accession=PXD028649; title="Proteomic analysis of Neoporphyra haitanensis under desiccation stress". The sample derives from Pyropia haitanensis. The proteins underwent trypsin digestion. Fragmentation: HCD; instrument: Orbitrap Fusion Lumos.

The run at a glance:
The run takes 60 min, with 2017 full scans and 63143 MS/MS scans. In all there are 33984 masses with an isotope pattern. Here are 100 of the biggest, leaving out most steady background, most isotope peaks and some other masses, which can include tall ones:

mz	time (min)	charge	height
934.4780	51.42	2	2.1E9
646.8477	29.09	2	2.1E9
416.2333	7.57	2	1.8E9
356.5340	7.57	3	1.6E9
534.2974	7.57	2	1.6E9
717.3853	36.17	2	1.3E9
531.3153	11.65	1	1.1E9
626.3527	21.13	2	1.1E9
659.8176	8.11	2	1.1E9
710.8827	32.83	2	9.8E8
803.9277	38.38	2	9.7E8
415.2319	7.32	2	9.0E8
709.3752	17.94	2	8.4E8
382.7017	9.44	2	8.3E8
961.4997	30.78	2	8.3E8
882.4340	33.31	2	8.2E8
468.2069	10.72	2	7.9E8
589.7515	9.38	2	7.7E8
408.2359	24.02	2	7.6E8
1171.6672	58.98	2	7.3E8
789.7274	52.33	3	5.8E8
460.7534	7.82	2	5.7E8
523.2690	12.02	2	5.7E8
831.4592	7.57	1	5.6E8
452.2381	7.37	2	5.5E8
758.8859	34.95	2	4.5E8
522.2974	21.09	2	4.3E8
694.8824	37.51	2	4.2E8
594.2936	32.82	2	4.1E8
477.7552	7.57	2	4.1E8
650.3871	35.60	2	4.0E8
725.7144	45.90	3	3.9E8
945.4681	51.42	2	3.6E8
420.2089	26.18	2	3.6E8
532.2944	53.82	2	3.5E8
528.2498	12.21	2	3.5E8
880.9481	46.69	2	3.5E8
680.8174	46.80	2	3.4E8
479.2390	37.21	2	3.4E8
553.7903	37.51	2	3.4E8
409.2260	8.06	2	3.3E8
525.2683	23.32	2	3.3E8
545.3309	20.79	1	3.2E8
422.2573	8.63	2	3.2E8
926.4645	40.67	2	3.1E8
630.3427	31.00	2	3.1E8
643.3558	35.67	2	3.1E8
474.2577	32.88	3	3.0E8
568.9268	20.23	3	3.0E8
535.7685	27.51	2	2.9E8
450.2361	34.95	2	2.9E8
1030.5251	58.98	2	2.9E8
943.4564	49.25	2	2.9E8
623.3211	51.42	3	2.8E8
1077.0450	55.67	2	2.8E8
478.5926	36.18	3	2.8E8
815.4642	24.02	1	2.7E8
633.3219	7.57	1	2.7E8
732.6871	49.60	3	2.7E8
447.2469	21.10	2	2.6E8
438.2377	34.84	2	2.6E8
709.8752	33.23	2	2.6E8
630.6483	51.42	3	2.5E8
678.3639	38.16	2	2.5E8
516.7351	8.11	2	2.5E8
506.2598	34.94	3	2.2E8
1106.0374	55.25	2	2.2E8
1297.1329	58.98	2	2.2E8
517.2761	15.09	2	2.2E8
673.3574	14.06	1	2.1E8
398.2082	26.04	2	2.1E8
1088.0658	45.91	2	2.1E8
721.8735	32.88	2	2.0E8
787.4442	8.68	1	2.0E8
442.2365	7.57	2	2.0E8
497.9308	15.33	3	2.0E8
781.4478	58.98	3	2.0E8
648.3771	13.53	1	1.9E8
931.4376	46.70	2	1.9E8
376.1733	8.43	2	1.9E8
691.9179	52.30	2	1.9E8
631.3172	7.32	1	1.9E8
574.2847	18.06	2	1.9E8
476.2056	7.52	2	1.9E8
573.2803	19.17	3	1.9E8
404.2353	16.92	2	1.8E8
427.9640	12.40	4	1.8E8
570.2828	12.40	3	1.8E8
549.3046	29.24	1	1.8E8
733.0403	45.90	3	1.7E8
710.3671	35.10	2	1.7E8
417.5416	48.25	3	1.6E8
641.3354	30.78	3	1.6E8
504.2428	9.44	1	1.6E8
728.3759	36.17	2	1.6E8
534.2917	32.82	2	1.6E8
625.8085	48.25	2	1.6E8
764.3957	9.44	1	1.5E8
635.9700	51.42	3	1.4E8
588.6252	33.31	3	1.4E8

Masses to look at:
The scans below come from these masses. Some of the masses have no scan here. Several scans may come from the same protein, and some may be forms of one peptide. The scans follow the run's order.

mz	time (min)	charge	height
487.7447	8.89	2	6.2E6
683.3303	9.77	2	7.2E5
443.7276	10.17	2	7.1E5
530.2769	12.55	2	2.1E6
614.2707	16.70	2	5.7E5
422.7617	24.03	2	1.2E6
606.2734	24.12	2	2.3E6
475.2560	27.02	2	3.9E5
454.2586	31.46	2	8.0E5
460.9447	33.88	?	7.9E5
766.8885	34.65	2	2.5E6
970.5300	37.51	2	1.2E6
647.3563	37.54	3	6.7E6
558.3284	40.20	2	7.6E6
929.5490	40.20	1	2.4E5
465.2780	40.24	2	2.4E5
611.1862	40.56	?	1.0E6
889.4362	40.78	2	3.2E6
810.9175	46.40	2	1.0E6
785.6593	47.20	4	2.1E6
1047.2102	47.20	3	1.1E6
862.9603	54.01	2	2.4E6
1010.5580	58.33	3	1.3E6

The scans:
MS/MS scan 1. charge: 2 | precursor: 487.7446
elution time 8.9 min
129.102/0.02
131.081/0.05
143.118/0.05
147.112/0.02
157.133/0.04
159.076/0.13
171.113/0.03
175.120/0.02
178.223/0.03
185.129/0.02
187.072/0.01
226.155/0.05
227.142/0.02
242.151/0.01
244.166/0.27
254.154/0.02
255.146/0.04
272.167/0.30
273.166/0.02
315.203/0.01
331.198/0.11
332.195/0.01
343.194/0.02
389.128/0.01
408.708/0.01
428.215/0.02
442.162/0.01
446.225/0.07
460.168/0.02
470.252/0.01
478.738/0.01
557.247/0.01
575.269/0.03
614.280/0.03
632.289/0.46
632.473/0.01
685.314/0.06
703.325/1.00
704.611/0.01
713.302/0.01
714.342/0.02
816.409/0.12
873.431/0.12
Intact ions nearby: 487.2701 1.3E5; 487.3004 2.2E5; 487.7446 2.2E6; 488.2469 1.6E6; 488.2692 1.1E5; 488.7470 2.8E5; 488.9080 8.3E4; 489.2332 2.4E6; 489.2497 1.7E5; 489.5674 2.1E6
Identified fragments: y7 (703.325), y6 (632.289), y2 (244.166), b2 (159.076), y9 (873.431), y8 (816.409), y3 (331.198), y4 (446.225), y7-H2O (685.314), a2 (131.081), y2-H2O (226.155), int GI-CO (143.118), int IA-CO (157.133), y5 (575.269), y6-H2O (614.280), int GI (171.113), int IA (185.129), y1-H2O (129.102), y1 (147.112), y2-NH3 (227.142), b4 (343.194), y4-H2O (428.215), y8^2 (408.708), a4 (315.203), int GEDS (389.128), int GIA (242.151), precursor-H2O^2 (478.738), int GE (187.072)
Proposed sequence: TGIAGEDSPK
Conf.: confident, 99%
Source protein: Uncharacterized protein (I4F81_003583, A0ACC3BU08, Pyropia yezoensis)

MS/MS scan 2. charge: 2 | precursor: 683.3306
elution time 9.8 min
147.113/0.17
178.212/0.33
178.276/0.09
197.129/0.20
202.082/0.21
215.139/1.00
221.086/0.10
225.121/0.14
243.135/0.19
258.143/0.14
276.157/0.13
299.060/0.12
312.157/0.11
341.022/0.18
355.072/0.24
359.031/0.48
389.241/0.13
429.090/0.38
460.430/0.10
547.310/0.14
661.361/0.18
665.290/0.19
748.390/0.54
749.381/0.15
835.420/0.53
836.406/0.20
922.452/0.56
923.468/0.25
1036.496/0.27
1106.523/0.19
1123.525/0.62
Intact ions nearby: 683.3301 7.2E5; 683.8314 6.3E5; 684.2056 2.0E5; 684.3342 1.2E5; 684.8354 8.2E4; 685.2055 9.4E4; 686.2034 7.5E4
Identified fragments: a2 (215.139), y11 (1123.525), y9 (922.452), y7 (748.390), y8 (835.420), y10 (1036.496), int SN (202.082), b2 (243.135), y6 (661.361), y1 (147.113), y5 (547.310), b2-H2O (225.121), y2-H2O (258.143), y3 (389.241), y2 (276.157), b3-H2O (312.157)
Proposed sequence: ELSNSSSNSALEK
Conf.: confident, 99%
Source protein: Uncharacterized protein (I4F81_003583, A0ACC3BU08, Pyropia yezoensis)

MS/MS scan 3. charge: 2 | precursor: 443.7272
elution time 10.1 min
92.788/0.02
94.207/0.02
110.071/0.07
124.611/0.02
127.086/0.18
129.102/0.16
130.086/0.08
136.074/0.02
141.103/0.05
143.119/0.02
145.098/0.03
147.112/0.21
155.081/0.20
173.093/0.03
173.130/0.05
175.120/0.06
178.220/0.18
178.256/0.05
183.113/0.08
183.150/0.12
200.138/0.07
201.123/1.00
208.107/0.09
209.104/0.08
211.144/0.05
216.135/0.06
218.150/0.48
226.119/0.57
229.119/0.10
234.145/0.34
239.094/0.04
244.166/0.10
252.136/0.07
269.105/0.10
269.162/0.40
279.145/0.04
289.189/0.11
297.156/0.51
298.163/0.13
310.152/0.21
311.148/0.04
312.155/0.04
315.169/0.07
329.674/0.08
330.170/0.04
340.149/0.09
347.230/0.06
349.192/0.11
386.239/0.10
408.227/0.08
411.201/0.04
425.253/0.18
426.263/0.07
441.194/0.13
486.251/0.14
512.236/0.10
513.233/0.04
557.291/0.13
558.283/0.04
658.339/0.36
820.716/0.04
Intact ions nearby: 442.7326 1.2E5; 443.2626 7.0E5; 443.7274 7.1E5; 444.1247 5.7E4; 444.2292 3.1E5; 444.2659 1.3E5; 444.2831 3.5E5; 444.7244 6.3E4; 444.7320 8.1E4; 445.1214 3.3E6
Identified fragments: a2 (201.123), y2 (218.150), y6 (658.339), y1 (147.112), int TAH (310.152), y1-H2O (129.102), y4 (486.251), int TAHM (441.194), y5 (557.291), y3 (349.192), b2 (229.119), y1-NH3 (130.086), y6^2 (329.674), H immonium (110.071), y2-H2O (200.138), b3-H2O (312.155), b3 (330.170), y5^2 (279.145)
Proposed sequence: DLTAHMAK
Conf.: confident, 99%
Source protein: Uncharacterized protein (I4F81_003583, A0ACC3BU08, Pyropia yezoensis)

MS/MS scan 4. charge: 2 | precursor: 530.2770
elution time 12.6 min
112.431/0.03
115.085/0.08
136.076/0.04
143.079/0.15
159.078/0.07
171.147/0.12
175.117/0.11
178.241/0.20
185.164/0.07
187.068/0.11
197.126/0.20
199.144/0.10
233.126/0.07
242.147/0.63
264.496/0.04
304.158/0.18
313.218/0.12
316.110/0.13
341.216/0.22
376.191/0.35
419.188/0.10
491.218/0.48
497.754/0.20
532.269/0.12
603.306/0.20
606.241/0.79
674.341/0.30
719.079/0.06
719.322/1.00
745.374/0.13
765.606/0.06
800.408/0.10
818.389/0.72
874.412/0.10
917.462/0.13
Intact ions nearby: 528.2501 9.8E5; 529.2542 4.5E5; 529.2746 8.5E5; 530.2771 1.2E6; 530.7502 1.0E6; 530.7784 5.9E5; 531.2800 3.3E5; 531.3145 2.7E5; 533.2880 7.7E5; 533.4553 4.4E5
Identified fragments: y7 (719.322), y6 (606.241), y8 (818.389), b3 (242.147), y5 (491.218), y4 (376.191), b4 (341.216), b2 (143.079), y9 (917.462), int VV-CO (171.147), a4 (313.218), y1 (175.117), int VV (199.144), a2 (115.085)
Proposed sequence: AAVVIDN(deam)GSGR
Conf.: confident, 99%
Source protein: Uncharacterized protein (I4F81_003583, A0ACC3BU08, Pyropia yezoensis)

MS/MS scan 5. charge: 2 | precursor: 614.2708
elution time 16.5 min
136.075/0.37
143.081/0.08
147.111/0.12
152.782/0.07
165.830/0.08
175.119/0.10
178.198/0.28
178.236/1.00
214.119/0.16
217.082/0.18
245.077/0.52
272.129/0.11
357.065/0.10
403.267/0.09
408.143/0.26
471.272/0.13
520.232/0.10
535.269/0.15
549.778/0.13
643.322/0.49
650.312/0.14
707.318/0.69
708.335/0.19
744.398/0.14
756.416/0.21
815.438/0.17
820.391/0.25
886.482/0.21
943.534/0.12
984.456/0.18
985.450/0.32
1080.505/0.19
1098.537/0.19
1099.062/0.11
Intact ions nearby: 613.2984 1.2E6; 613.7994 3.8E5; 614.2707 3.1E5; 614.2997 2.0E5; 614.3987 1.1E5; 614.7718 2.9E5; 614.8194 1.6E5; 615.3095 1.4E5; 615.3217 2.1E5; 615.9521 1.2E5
Identified fragments: y7 (707.318), b2 (245.077), y7-CH4SO (643.322), Y immonium (136.075), b3 (408.143), y8 (820.391), a2 (217.082), y5 (535.269), y5-CH4SO (471.272), y1 (175.119)
Proposed sequence: DEYIGDAAM(ox)AR
Conf.: confident, 99%
Source protein: Uncharacterized protein (I4F81_003583, A0ACC3BU08, Pyropia yezoensis)

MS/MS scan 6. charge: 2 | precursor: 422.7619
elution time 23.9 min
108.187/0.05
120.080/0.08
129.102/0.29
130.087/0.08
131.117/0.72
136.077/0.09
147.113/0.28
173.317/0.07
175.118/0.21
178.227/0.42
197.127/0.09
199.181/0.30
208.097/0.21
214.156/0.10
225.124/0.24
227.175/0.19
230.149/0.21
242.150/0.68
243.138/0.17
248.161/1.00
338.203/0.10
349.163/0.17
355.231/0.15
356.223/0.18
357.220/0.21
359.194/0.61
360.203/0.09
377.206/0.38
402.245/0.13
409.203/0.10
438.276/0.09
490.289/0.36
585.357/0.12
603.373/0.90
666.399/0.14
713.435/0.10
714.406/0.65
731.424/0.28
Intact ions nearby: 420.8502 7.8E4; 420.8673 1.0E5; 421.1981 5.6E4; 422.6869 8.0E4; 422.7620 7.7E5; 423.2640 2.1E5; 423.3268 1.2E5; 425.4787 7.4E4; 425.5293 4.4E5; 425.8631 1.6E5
Identified fragments: y2 (248.161), y5 (603.373), b2 (242.150), y6-NH3 (714.406), y3-H2O (359.194), y3 (377.206), y4 (490.289), int LI-CO (199.181), y1-H2O (129.102), y1 (147.113), y6 (731.424), b2-NH3 (225.124), y2-H2O (230.149), y6-H2O^2 (357.220), int LI (227.175), b3 (355.231), y5-H2O (585.357), b3-NH3 (338.203), a2 (214.156), y1-NH3 (130.087)
Proposed sequence: LQLIETK
Conf.: confident, 99%
Source protein: Uncharacterized protein (I4F81_005580, A0ACC3BZ38, Pyropia yezoensis)

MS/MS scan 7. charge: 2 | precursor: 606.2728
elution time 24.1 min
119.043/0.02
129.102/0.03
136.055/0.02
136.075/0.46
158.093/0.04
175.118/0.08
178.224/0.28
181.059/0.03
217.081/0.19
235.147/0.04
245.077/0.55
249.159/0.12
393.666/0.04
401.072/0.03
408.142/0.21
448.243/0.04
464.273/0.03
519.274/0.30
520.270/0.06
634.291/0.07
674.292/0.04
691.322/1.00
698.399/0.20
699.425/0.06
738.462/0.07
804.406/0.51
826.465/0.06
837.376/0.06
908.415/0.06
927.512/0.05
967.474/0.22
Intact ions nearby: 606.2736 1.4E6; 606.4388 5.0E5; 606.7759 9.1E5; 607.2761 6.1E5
Relative to scan 5, this peptide measures about 16.00 Da lighter. Shared peaks include scan 5's b2, b3 and y1. Shifted by that mass: scan 5's y5 to 519.274, y7 to 691.322, y8 to 804.406.
Identified fragments: y7 (691.322), b2 (245.077), y8 (804.406), Y immonium (136.075), y5 (519.274), y9 (967.474), b3 (408.142), a2 (217.081), y1 (175.118), y6 (634.291), y7-NH3 (674.292), y1-NH3 (158.093), y4 (448.243)
Proposed sequence: DEYIGDAAMAR
Conf.: confident, 99%
Source protein: Uncharacterized protein (I4F81_003583, A0ACC3BU08, Pyropia yezoensis)

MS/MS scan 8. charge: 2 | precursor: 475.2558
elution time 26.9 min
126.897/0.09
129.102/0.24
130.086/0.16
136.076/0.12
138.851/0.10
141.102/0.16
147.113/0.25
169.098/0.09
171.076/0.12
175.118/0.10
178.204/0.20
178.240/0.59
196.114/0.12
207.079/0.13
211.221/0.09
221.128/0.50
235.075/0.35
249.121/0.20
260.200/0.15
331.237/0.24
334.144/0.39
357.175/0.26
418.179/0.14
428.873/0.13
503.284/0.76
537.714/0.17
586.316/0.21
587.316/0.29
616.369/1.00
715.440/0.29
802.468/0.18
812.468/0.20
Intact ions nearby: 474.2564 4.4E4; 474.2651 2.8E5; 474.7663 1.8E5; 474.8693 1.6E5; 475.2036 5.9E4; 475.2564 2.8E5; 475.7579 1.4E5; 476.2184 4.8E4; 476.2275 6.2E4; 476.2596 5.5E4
Identified fragments: y6 (616.369), y5 (503.284), b3 (334.144), b2 (235.075), y7 (715.440), y1 (147.113), y3 (331.237), y1-H2O (129.102), y8 (802.468), y1-NH3 (130.086), y2 (260.200), a2 (207.079), b2-CH4SO (171.076)
Proposed sequence: M(ox)SVLGDALK
Conf.: confident, 99%
Source protein: 40S ribosomal protein S15a (H2ELY4, Pyropia haitanensis)

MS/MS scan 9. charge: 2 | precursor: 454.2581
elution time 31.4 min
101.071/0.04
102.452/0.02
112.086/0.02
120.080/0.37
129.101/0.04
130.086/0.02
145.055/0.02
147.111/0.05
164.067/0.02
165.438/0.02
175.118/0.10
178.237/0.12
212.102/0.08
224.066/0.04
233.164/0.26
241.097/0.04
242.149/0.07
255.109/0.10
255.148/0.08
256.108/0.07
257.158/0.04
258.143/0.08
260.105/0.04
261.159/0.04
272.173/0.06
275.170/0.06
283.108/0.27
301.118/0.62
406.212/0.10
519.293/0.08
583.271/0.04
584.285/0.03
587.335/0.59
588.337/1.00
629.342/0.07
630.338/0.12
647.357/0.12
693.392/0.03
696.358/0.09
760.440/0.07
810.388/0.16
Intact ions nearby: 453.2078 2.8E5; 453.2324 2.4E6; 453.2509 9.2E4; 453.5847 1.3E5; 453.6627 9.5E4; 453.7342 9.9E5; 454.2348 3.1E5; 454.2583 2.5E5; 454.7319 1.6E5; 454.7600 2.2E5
Identified fragments: F immonium (120.080), a2 (233.164), y5-NH3 (630.338), y5 (647.357), y3 (406.212), y2-NH3 (258.143), y4 (519.293), y6 (760.440), y2 (275.170), y1 (147.111), y2-H2O (257.158), Q immonium (101.071), b2 (261.159), y1-H2O (129.101), y1-NH3 (130.086)
Proposed sequence: FLQIMQK
Conf.: confident, 98%
Source protein: 40S ribosomal protein S15a (H2ELY4, Pyropia haitanensis)

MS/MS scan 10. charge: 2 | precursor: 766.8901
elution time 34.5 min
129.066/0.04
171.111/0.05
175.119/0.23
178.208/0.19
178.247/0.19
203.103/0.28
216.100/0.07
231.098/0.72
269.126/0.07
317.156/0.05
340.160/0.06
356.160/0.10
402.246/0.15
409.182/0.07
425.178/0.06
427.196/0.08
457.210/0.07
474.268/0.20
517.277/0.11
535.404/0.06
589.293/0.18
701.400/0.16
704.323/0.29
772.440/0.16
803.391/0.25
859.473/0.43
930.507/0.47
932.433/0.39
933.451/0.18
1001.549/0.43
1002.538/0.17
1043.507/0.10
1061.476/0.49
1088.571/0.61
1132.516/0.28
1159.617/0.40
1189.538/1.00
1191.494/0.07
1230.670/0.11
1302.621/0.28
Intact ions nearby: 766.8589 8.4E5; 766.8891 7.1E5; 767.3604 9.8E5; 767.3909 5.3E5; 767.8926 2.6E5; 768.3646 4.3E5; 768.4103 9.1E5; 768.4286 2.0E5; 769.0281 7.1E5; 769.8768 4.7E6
Identified fragments: y11 (1088.571), y9 (930.507), y10 (1001.549), y8 (859.473), y12 (1159.617), y1 (175.119), y7 (772.440), y6 (701.400), y3 (402.246), y4 (517.277), y13 (1230.670), b5-H2O (356.160), b6-H2O (427.196), b3 (216.100), b2 (129.066)
Proposed sequence: GASSAASAASAAIDNIR
Conf.: confident, 99%
Source protein: Uncharacterized protein (I4F81_005580, A0ACC3BZ38, Pyropia yezoensis)
Probably co-isolated: TEIGAEEVDDALDR, 2+, precursor 766.86. Ions: b2 (231.098), y4 (474.268), y6 (704.323), y7 (803.391), y10 (1132.516), y11 (1189.538), y12 (1302.621)

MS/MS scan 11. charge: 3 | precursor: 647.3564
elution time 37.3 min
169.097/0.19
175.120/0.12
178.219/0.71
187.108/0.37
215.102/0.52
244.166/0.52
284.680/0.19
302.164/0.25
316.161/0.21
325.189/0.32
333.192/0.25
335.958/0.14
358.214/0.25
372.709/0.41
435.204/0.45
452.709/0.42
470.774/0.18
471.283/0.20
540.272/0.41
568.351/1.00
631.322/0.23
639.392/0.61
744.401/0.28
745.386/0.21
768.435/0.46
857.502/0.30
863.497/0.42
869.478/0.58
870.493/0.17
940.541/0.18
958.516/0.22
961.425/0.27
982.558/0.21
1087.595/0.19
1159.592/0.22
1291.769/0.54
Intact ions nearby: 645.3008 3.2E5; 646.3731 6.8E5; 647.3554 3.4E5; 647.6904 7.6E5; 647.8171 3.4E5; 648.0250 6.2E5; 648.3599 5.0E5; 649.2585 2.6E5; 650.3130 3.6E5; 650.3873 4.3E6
Identified fragments: y5 (568.351), y6 (639.392), y8 (869.478), y12 (1291.769), y2 (244.166), b2 (215.102), y7 (768.435), int PAEH (435.204), y16^2 (863.497), a2 (187.108), int PLN (325.189), y3 (358.214), int PAEHPV (631.322), b9 (958.516), y9 (982.558), y5^2 (284.680), int PA (169.097)
Proposed sequence: VDPAEHPVLLTEAPLNPK
Conf.: confident, 99%
Source protein: Uncharacterized protein (I4F81_003583, A0ACC3BU08, Pyropia yezoensis)

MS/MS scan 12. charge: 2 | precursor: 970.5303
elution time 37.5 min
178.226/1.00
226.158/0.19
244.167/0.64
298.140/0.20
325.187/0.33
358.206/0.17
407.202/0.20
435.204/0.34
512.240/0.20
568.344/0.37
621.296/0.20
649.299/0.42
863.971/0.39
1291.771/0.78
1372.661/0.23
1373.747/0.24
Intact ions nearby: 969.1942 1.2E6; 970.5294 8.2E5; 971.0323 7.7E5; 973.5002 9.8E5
The same neutral mass as scan 11, in a different charge state and at about the same time. The peaks in common include scan 11's y2, y3, y5 and y12.
Identified fragments: y12 (1291.771), y2 (244.167), b6 (649.299), y5 (568.344), int PAEH (435.204), int PLN (325.187), b5 (512.240), int PAE (298.140), y2-H2O (226.158), y3 (358.206)
Proposed sequence: VDPAEHPVLLTEAPLNPK
Conf.: probable, 90%
Source protein: Uncharacterized protein (I4F81_003583, A0ACC3BU08, Pyropia yezoensis)

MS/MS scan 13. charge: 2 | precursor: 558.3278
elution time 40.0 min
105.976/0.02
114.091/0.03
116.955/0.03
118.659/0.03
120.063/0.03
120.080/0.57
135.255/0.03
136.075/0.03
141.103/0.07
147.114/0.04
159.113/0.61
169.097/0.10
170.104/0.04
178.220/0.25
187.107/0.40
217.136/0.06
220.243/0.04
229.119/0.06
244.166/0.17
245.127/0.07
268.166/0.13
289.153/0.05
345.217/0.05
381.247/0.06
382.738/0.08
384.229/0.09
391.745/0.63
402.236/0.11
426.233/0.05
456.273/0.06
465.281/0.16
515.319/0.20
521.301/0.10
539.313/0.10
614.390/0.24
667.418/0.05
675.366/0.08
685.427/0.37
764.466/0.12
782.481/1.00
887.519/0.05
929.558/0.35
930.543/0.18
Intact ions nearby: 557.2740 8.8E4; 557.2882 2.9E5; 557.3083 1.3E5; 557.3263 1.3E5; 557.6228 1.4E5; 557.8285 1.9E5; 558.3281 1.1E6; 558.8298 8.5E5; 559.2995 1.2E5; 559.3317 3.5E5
Identified fragments: y8 (782.481), y8^2 (391.745), a2 (159.113), F immonium (120.080), b2 (187.107), y7 (685.427), y9 (929.558), y6 (614.390), y5 (515.319), y2 (244.166), y9^2 (465.281), int PAV (268.166), y8-H2O (764.466), y4 (402.236), b2-H2O (169.097), y4-H2O (384.229), y8-H2O^2 (382.738), y9-H2O^2 (456.273), y3 (345.217), y7-H2O (667.418), y1 (147.114)
Proposed sequence: SVFPAVIGTPK
Conf.: confident, 99%
Source protein: Uncharacterized protein (I4F81_003583, A0ACC3BU08, Pyropia yezoensis)

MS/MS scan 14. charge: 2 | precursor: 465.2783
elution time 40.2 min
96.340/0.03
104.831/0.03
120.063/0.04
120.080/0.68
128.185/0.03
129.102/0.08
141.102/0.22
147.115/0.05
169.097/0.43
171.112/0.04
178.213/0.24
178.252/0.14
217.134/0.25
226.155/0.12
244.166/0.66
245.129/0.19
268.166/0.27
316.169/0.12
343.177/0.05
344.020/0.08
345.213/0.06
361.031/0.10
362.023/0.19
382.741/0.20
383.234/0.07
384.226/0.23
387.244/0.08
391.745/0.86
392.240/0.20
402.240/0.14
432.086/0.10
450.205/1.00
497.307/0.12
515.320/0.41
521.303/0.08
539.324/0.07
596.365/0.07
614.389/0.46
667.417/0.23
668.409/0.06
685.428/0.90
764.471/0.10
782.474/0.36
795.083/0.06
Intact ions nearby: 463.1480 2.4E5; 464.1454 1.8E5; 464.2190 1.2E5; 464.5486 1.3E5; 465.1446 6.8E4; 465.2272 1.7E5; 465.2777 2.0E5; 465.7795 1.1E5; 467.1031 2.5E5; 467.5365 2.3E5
Relative to scan 13, this peptide measures about 186.10 Da lighter. The peaks in common include that scan's y2, y3, y4, y5, y6, y7, y8 and y8^2.
Identified fragments: y7 (685.428), y8^2 (391.745), F immonium (120.080), y2 (244.166), y6 (614.389), int PA (169.097), y5 (515.320), y8 (782.474), int PAV (268.166), a2 (217.134), y7-H2O (667.417), y4-H2O (384.226), int PA-CO (141.102), y8-H2O^2 (382.741), b2 (245.129), y4 (402.240), y5-H2O (497.307), b3 (316.169), y2-H2O (226.155), y8-H2O (764.471), y1-H2O (129.102), y8-NH3^2 (383.234), int PAVIGT (539.324), y6-H2O (596.365), y3 (345.213), y7-NH3 (668.409), y1 (147.115), int AV (171.112)
Proposed sequence: FPAVIGTPK
Conf.: confident, 99%
Source protein: Uncharacterized protein (I4F81_003583, A0ACC3BU08, Pyropia yezoensis)

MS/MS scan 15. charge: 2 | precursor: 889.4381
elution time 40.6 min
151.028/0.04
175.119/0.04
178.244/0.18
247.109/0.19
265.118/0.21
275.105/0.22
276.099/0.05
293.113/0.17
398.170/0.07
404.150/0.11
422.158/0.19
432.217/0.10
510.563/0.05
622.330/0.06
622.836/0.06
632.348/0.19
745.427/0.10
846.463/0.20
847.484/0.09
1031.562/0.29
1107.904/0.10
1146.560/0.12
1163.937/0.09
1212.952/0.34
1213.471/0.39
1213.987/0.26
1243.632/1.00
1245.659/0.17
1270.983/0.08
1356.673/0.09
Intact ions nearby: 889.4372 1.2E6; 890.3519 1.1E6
Identified fragments: y12 (1243.632), y10 (1031.562), b2-H2O (275.105), a2 (265.118), y8 (846.463), y6 (632.348), b3 (422.158), b2 (293.113), y11 (1146.560), b3-H2O (404.150), y4 (432.217), y7 (745.427), int PDGQ (398.170), y1 (175.119)
Proposed sequence: EYELPDGQTITVGAER
Conf.: confident, 99%
Source protein: Uncharacterized protein (I4F81_003583, A0ACC3BU08, Pyropia yezoensis)

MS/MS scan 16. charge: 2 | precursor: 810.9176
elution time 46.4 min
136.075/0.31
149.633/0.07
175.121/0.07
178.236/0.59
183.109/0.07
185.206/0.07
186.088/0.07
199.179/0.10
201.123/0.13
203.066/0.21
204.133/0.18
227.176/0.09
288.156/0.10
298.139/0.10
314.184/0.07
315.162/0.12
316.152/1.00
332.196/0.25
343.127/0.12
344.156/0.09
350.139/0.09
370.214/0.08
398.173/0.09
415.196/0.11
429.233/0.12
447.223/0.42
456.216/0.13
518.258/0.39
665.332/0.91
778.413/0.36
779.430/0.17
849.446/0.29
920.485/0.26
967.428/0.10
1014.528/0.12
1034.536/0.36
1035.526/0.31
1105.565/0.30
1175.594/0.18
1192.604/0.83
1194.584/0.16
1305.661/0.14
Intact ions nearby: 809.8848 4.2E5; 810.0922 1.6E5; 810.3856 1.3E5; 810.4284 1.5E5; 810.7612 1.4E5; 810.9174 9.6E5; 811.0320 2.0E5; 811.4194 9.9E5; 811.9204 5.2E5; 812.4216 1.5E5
Identified fragments: b3 (316.152), y6 (665.332), y12 (1192.604), y4 (447.223), y5 (518.258), y10 (1034.536), y7 (778.413), y11 (1105.565), y8 (849.446), y9 (920.485), y3 (332.196), b2 (203.066), y2 (204.133), y13 (1305.661), int LS (201.123), b4 (429.233), y3-NH3 (315.162), a3 (288.156), int LL-CO (199.179), b3-H2O (298.139), int LL (227.176), int SANA (344.156), int AN (186.088), y3-H2O (314.184)
Proposed sequence: SDLLSANAAIFADQGK
Conf.: confident, 99%
Source protein: Uncharacterized protein (I4F81_005580, A0ACC3BZ38, Pyropia yezoensis)

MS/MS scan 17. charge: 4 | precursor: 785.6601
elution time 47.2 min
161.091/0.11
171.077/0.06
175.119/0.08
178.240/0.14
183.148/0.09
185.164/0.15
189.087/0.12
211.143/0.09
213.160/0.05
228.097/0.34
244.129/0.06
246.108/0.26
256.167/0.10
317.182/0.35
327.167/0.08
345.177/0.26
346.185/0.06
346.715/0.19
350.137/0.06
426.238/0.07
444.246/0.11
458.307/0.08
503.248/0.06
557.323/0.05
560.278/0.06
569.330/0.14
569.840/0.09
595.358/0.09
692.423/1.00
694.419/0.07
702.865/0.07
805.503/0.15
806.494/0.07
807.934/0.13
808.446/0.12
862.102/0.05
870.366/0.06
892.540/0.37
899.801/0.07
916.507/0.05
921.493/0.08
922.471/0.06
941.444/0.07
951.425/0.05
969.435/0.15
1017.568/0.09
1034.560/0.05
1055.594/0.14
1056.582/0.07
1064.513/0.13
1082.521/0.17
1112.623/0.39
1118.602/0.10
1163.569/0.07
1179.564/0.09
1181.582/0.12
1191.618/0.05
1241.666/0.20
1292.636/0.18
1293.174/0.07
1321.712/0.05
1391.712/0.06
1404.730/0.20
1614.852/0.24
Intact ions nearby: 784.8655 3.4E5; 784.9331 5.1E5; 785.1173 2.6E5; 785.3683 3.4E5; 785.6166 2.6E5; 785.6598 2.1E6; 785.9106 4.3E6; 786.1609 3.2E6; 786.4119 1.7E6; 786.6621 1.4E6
Identified fragments: y6 (692.423), y10 (1112.623), y8 (892.540), a4 (317.182), b3-H2O (228.097), b3 (246.108), b4 (345.177), y14 (1614.852), y12 (1404.730), y11 (1241.666), y6^2 (346.715), y7 (805.503), int VI-CO (185.164), y9 (1055.594), y14^2 (807.934), b2 (189.087), b5 (444.246), a2 (161.091), int GVV (256.167), int PI-CO (183.148), y5 (595.358), int PI (211.143), b4-H2O (327.167), y4 (458.307), y1 (175.119), b5-H2O (426.238), y12^2 (702.865), int SGV (244.129), b2-H2O (171.077), int YEG (350.137), int PIYE (503.248), b6 (557.323), int VI (213.160)
Proposed sequence: TSGVVIDSGDGVTHTVPIYEGYSLPHAVLR
Conf.: confident, 99%
Source protein: Uncharacterized protein (I4F81_003583, A0ACC3BU08, Pyropia yezoensis)

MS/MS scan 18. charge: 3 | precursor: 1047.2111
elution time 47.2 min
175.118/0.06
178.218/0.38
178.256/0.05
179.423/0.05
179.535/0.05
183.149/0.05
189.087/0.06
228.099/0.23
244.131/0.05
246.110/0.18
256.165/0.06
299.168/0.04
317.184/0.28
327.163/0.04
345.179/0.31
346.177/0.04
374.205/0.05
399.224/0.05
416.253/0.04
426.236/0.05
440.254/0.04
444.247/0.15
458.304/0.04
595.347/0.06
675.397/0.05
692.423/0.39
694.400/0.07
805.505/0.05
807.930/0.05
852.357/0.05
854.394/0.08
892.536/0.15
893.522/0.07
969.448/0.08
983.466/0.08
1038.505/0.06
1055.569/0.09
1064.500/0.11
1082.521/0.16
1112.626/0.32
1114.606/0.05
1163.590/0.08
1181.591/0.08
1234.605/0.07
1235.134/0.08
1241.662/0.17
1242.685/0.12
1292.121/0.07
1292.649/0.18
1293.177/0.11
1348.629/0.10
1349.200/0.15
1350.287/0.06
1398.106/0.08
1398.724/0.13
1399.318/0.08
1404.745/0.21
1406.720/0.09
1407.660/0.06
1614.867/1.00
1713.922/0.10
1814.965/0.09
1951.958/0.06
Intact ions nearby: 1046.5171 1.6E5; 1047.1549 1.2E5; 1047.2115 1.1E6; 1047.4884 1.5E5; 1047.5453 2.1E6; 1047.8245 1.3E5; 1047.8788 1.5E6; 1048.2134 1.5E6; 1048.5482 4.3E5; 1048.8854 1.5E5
Same neutral mass as scan 17, at another charge and at about the same time. The peaks in common include that scan's y6, y7, y8, y10, y11, y12, y14 and y14^2.
Identified fragments: y14 (1614.867), y6 (692.423), y10 (1112.626), b4 (345.179), a4 (317.184), b3-H2O (228.099), y12 (1404.745), b3 (246.110), y11 (1241.662), y8 (892.536), b5 (444.247), y15 (1713.922), y16 (1814.965), y24^2 (1292.121), b2 (189.087), y1 (175.118), int GVV (256.165), b5-H2O (426.236), y7 (805.505), y14^2 (807.930), int SGV (244.131), y6-NH3 (675.397), int PIY (374.205), a5 (416.253), b4-H2O (327.163), y4 (458.304)
Proposed sequence: TSGVVIDSGDGVTHTVPIYEGYSLPHAVLR
Conf.: confident, 99%
Source protein: Uncharacterized protein (I4F81_003583, A0ACC3BU08, Pyropia yezoensis)

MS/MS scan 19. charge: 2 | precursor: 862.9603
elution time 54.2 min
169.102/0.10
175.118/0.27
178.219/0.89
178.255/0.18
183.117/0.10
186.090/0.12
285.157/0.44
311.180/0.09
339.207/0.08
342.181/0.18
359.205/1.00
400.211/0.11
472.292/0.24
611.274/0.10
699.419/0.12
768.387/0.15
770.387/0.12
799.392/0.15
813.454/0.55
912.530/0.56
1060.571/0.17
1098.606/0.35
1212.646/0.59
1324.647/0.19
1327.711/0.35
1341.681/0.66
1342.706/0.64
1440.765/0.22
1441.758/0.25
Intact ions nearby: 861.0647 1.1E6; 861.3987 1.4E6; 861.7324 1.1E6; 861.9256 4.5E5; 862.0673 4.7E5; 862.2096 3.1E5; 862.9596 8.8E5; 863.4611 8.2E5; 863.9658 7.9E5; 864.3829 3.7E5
Identified fragments: y3 (359.205), y11 (1341.681), y10 (1212.646), y8 (912.530), y7 (813.454), b3 (285.157), y9 (1098.606), y1 (175.118), y12 iso1 (1441.758), y4 (472.292), y12 (1440.765), y11-NH3 (1324.647), y3-NH3 (342.181), int GQ (186.090), y6 (699.419)
Proposed sequence: VGQVENWVNNLLPSR
Conf.: confident, 99%
Source protein: 40S ribosomal protein S15a (H2ELY4, Pyropia haitanensis)

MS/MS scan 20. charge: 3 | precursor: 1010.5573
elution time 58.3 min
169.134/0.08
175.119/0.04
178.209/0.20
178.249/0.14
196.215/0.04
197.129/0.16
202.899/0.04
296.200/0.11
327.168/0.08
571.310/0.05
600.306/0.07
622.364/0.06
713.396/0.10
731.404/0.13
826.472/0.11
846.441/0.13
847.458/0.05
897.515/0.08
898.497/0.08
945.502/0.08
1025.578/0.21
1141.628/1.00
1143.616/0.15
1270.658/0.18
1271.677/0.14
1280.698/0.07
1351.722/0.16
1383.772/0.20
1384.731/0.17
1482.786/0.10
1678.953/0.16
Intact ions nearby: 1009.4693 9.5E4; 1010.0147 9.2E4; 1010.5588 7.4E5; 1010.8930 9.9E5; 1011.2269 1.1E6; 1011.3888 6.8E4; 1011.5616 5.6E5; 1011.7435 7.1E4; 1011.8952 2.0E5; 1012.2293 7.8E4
Identified fragments: y11 (1141.628), b10 (1025.578), y13 (1383.772), y12 (1270.658), int PV (197.129), b14 (1351.722), y16 (1678.953), y8 (846.441), y7 (731.404), b8 (826.472), int PVV (296.200), b7 (713.396), b9 (897.515), y9 (945.502), int PV-CO (169.134), int PSAA (327.168), b6 (600.306), b13 (1280.698), y11^2 (571.310), y1 (175.119)
Proposed sequence: KDDAAVLLAQPSAAPVVLEPVVDAETAALR
Conf.: probable, 90%
Source protein: Uncharacterized protein (I4F81_009071, A0ACC3C9A6, Pyropia yezoensis)

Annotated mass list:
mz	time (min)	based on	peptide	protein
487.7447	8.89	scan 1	TGIAGEDSPK	Uncharacterized protein (A0ACC3BU08)
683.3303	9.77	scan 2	ELSNSSSNSALEK	Uncharacterized protein (A0ACC3BU08)
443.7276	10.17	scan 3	DLTAHMAK	Uncharacterized protein (A0ACC3BU08)
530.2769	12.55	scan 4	AAVVIDN(deam)GSGR	Uncharacterized protein (A0ACC3BU08)
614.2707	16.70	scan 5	DEYIGDAAM(ox)AR	Uncharacterized protein (A0ACC3BU08)
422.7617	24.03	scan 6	LQLIETK	Uncharacterized protein (A0ACC3BZ38)
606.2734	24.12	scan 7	DEYIGDAAMAR	Uncharacterized protein (A0ACC3BU08)
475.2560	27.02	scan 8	M(ox)SVLGDALK	40S ribosomal protein S15a (H2ELY4)
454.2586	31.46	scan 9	FLQIMQK	40S ribosomal protein S15a (H2ELY4)
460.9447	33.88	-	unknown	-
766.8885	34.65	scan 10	GASSAASAASAAIDNIR	Uncharacterized protein (A0ACC3BZ38)
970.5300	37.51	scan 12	VDPAEHPVLLTEAPLNPK	Uncharacterized protein (A0ACC3BU08)
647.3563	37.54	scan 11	VDPAEHPVLLTEAPLNPK	Uncharacterized protein (A0ACC3BU08)
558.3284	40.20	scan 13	SVFPAVIGTPK	Uncharacterized protein (A0ACC3BU08)
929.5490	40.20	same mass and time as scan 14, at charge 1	FPAVIGTPK	Uncharacterized protein (A0ACC3BU08)
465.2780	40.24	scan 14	FPAVIGTPK	Uncharacterized protein (A0ACC3BU08)
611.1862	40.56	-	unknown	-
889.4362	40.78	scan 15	EYELPDGQTITVGAER	Uncharacterized protein (A0ACC3BU08)
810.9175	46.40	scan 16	SDLLSANAAIFADQGK	Uncharacterized protein (A0ACC3BZ38)
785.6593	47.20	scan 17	TSGVVIDSGDGVTHTVPIYEGYSLPHAVLR	Uncharacterized protein (A0ACC3BU08)
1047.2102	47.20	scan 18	TSGVVIDSGDGVTHTVPIYEGYSLPHAVLR	Uncharacterized protein (A0ACC3BU08)
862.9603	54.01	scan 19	VGQVENWVNNLLPSR	40S ribosomal protein S15a (H2ELY4)
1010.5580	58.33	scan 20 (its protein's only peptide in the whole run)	KDDAAVLLAQPSAAPVVLEPVVDAETAALR	Uncharacterized protein (A0ACC3C9A6) (rests on one peptide)

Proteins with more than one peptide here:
- Scans 1, 2, 3, 4, 5, 7, 11, 12, 13, 14, 15, 17 and 18: 10 peptides of Uncharacterized protein (I4F81_003583, A0ACC3BU08, Pyropia yezoensis). These scans cover residues 277-287, 290-310, 322-332, 367-384, 419-448, 455-462 and 497-525 of its 646 residues.
- Scans 6, 10 and 16: 3 peptides of Uncharacterized protein (I4F81_005580, A0ACC3BZ38, Pyropia yezoensis). These scans cover residues 37-43, 98-113 and 234-250 of its 716 residues.
- Scans 8, 9 and 19: 3 peptides of 40S ribosomal protein S15a (H2ELY4, Pyropia haitanensis). These scans cover residues 4-12, 37-43 and 83-97 of its 130 residues.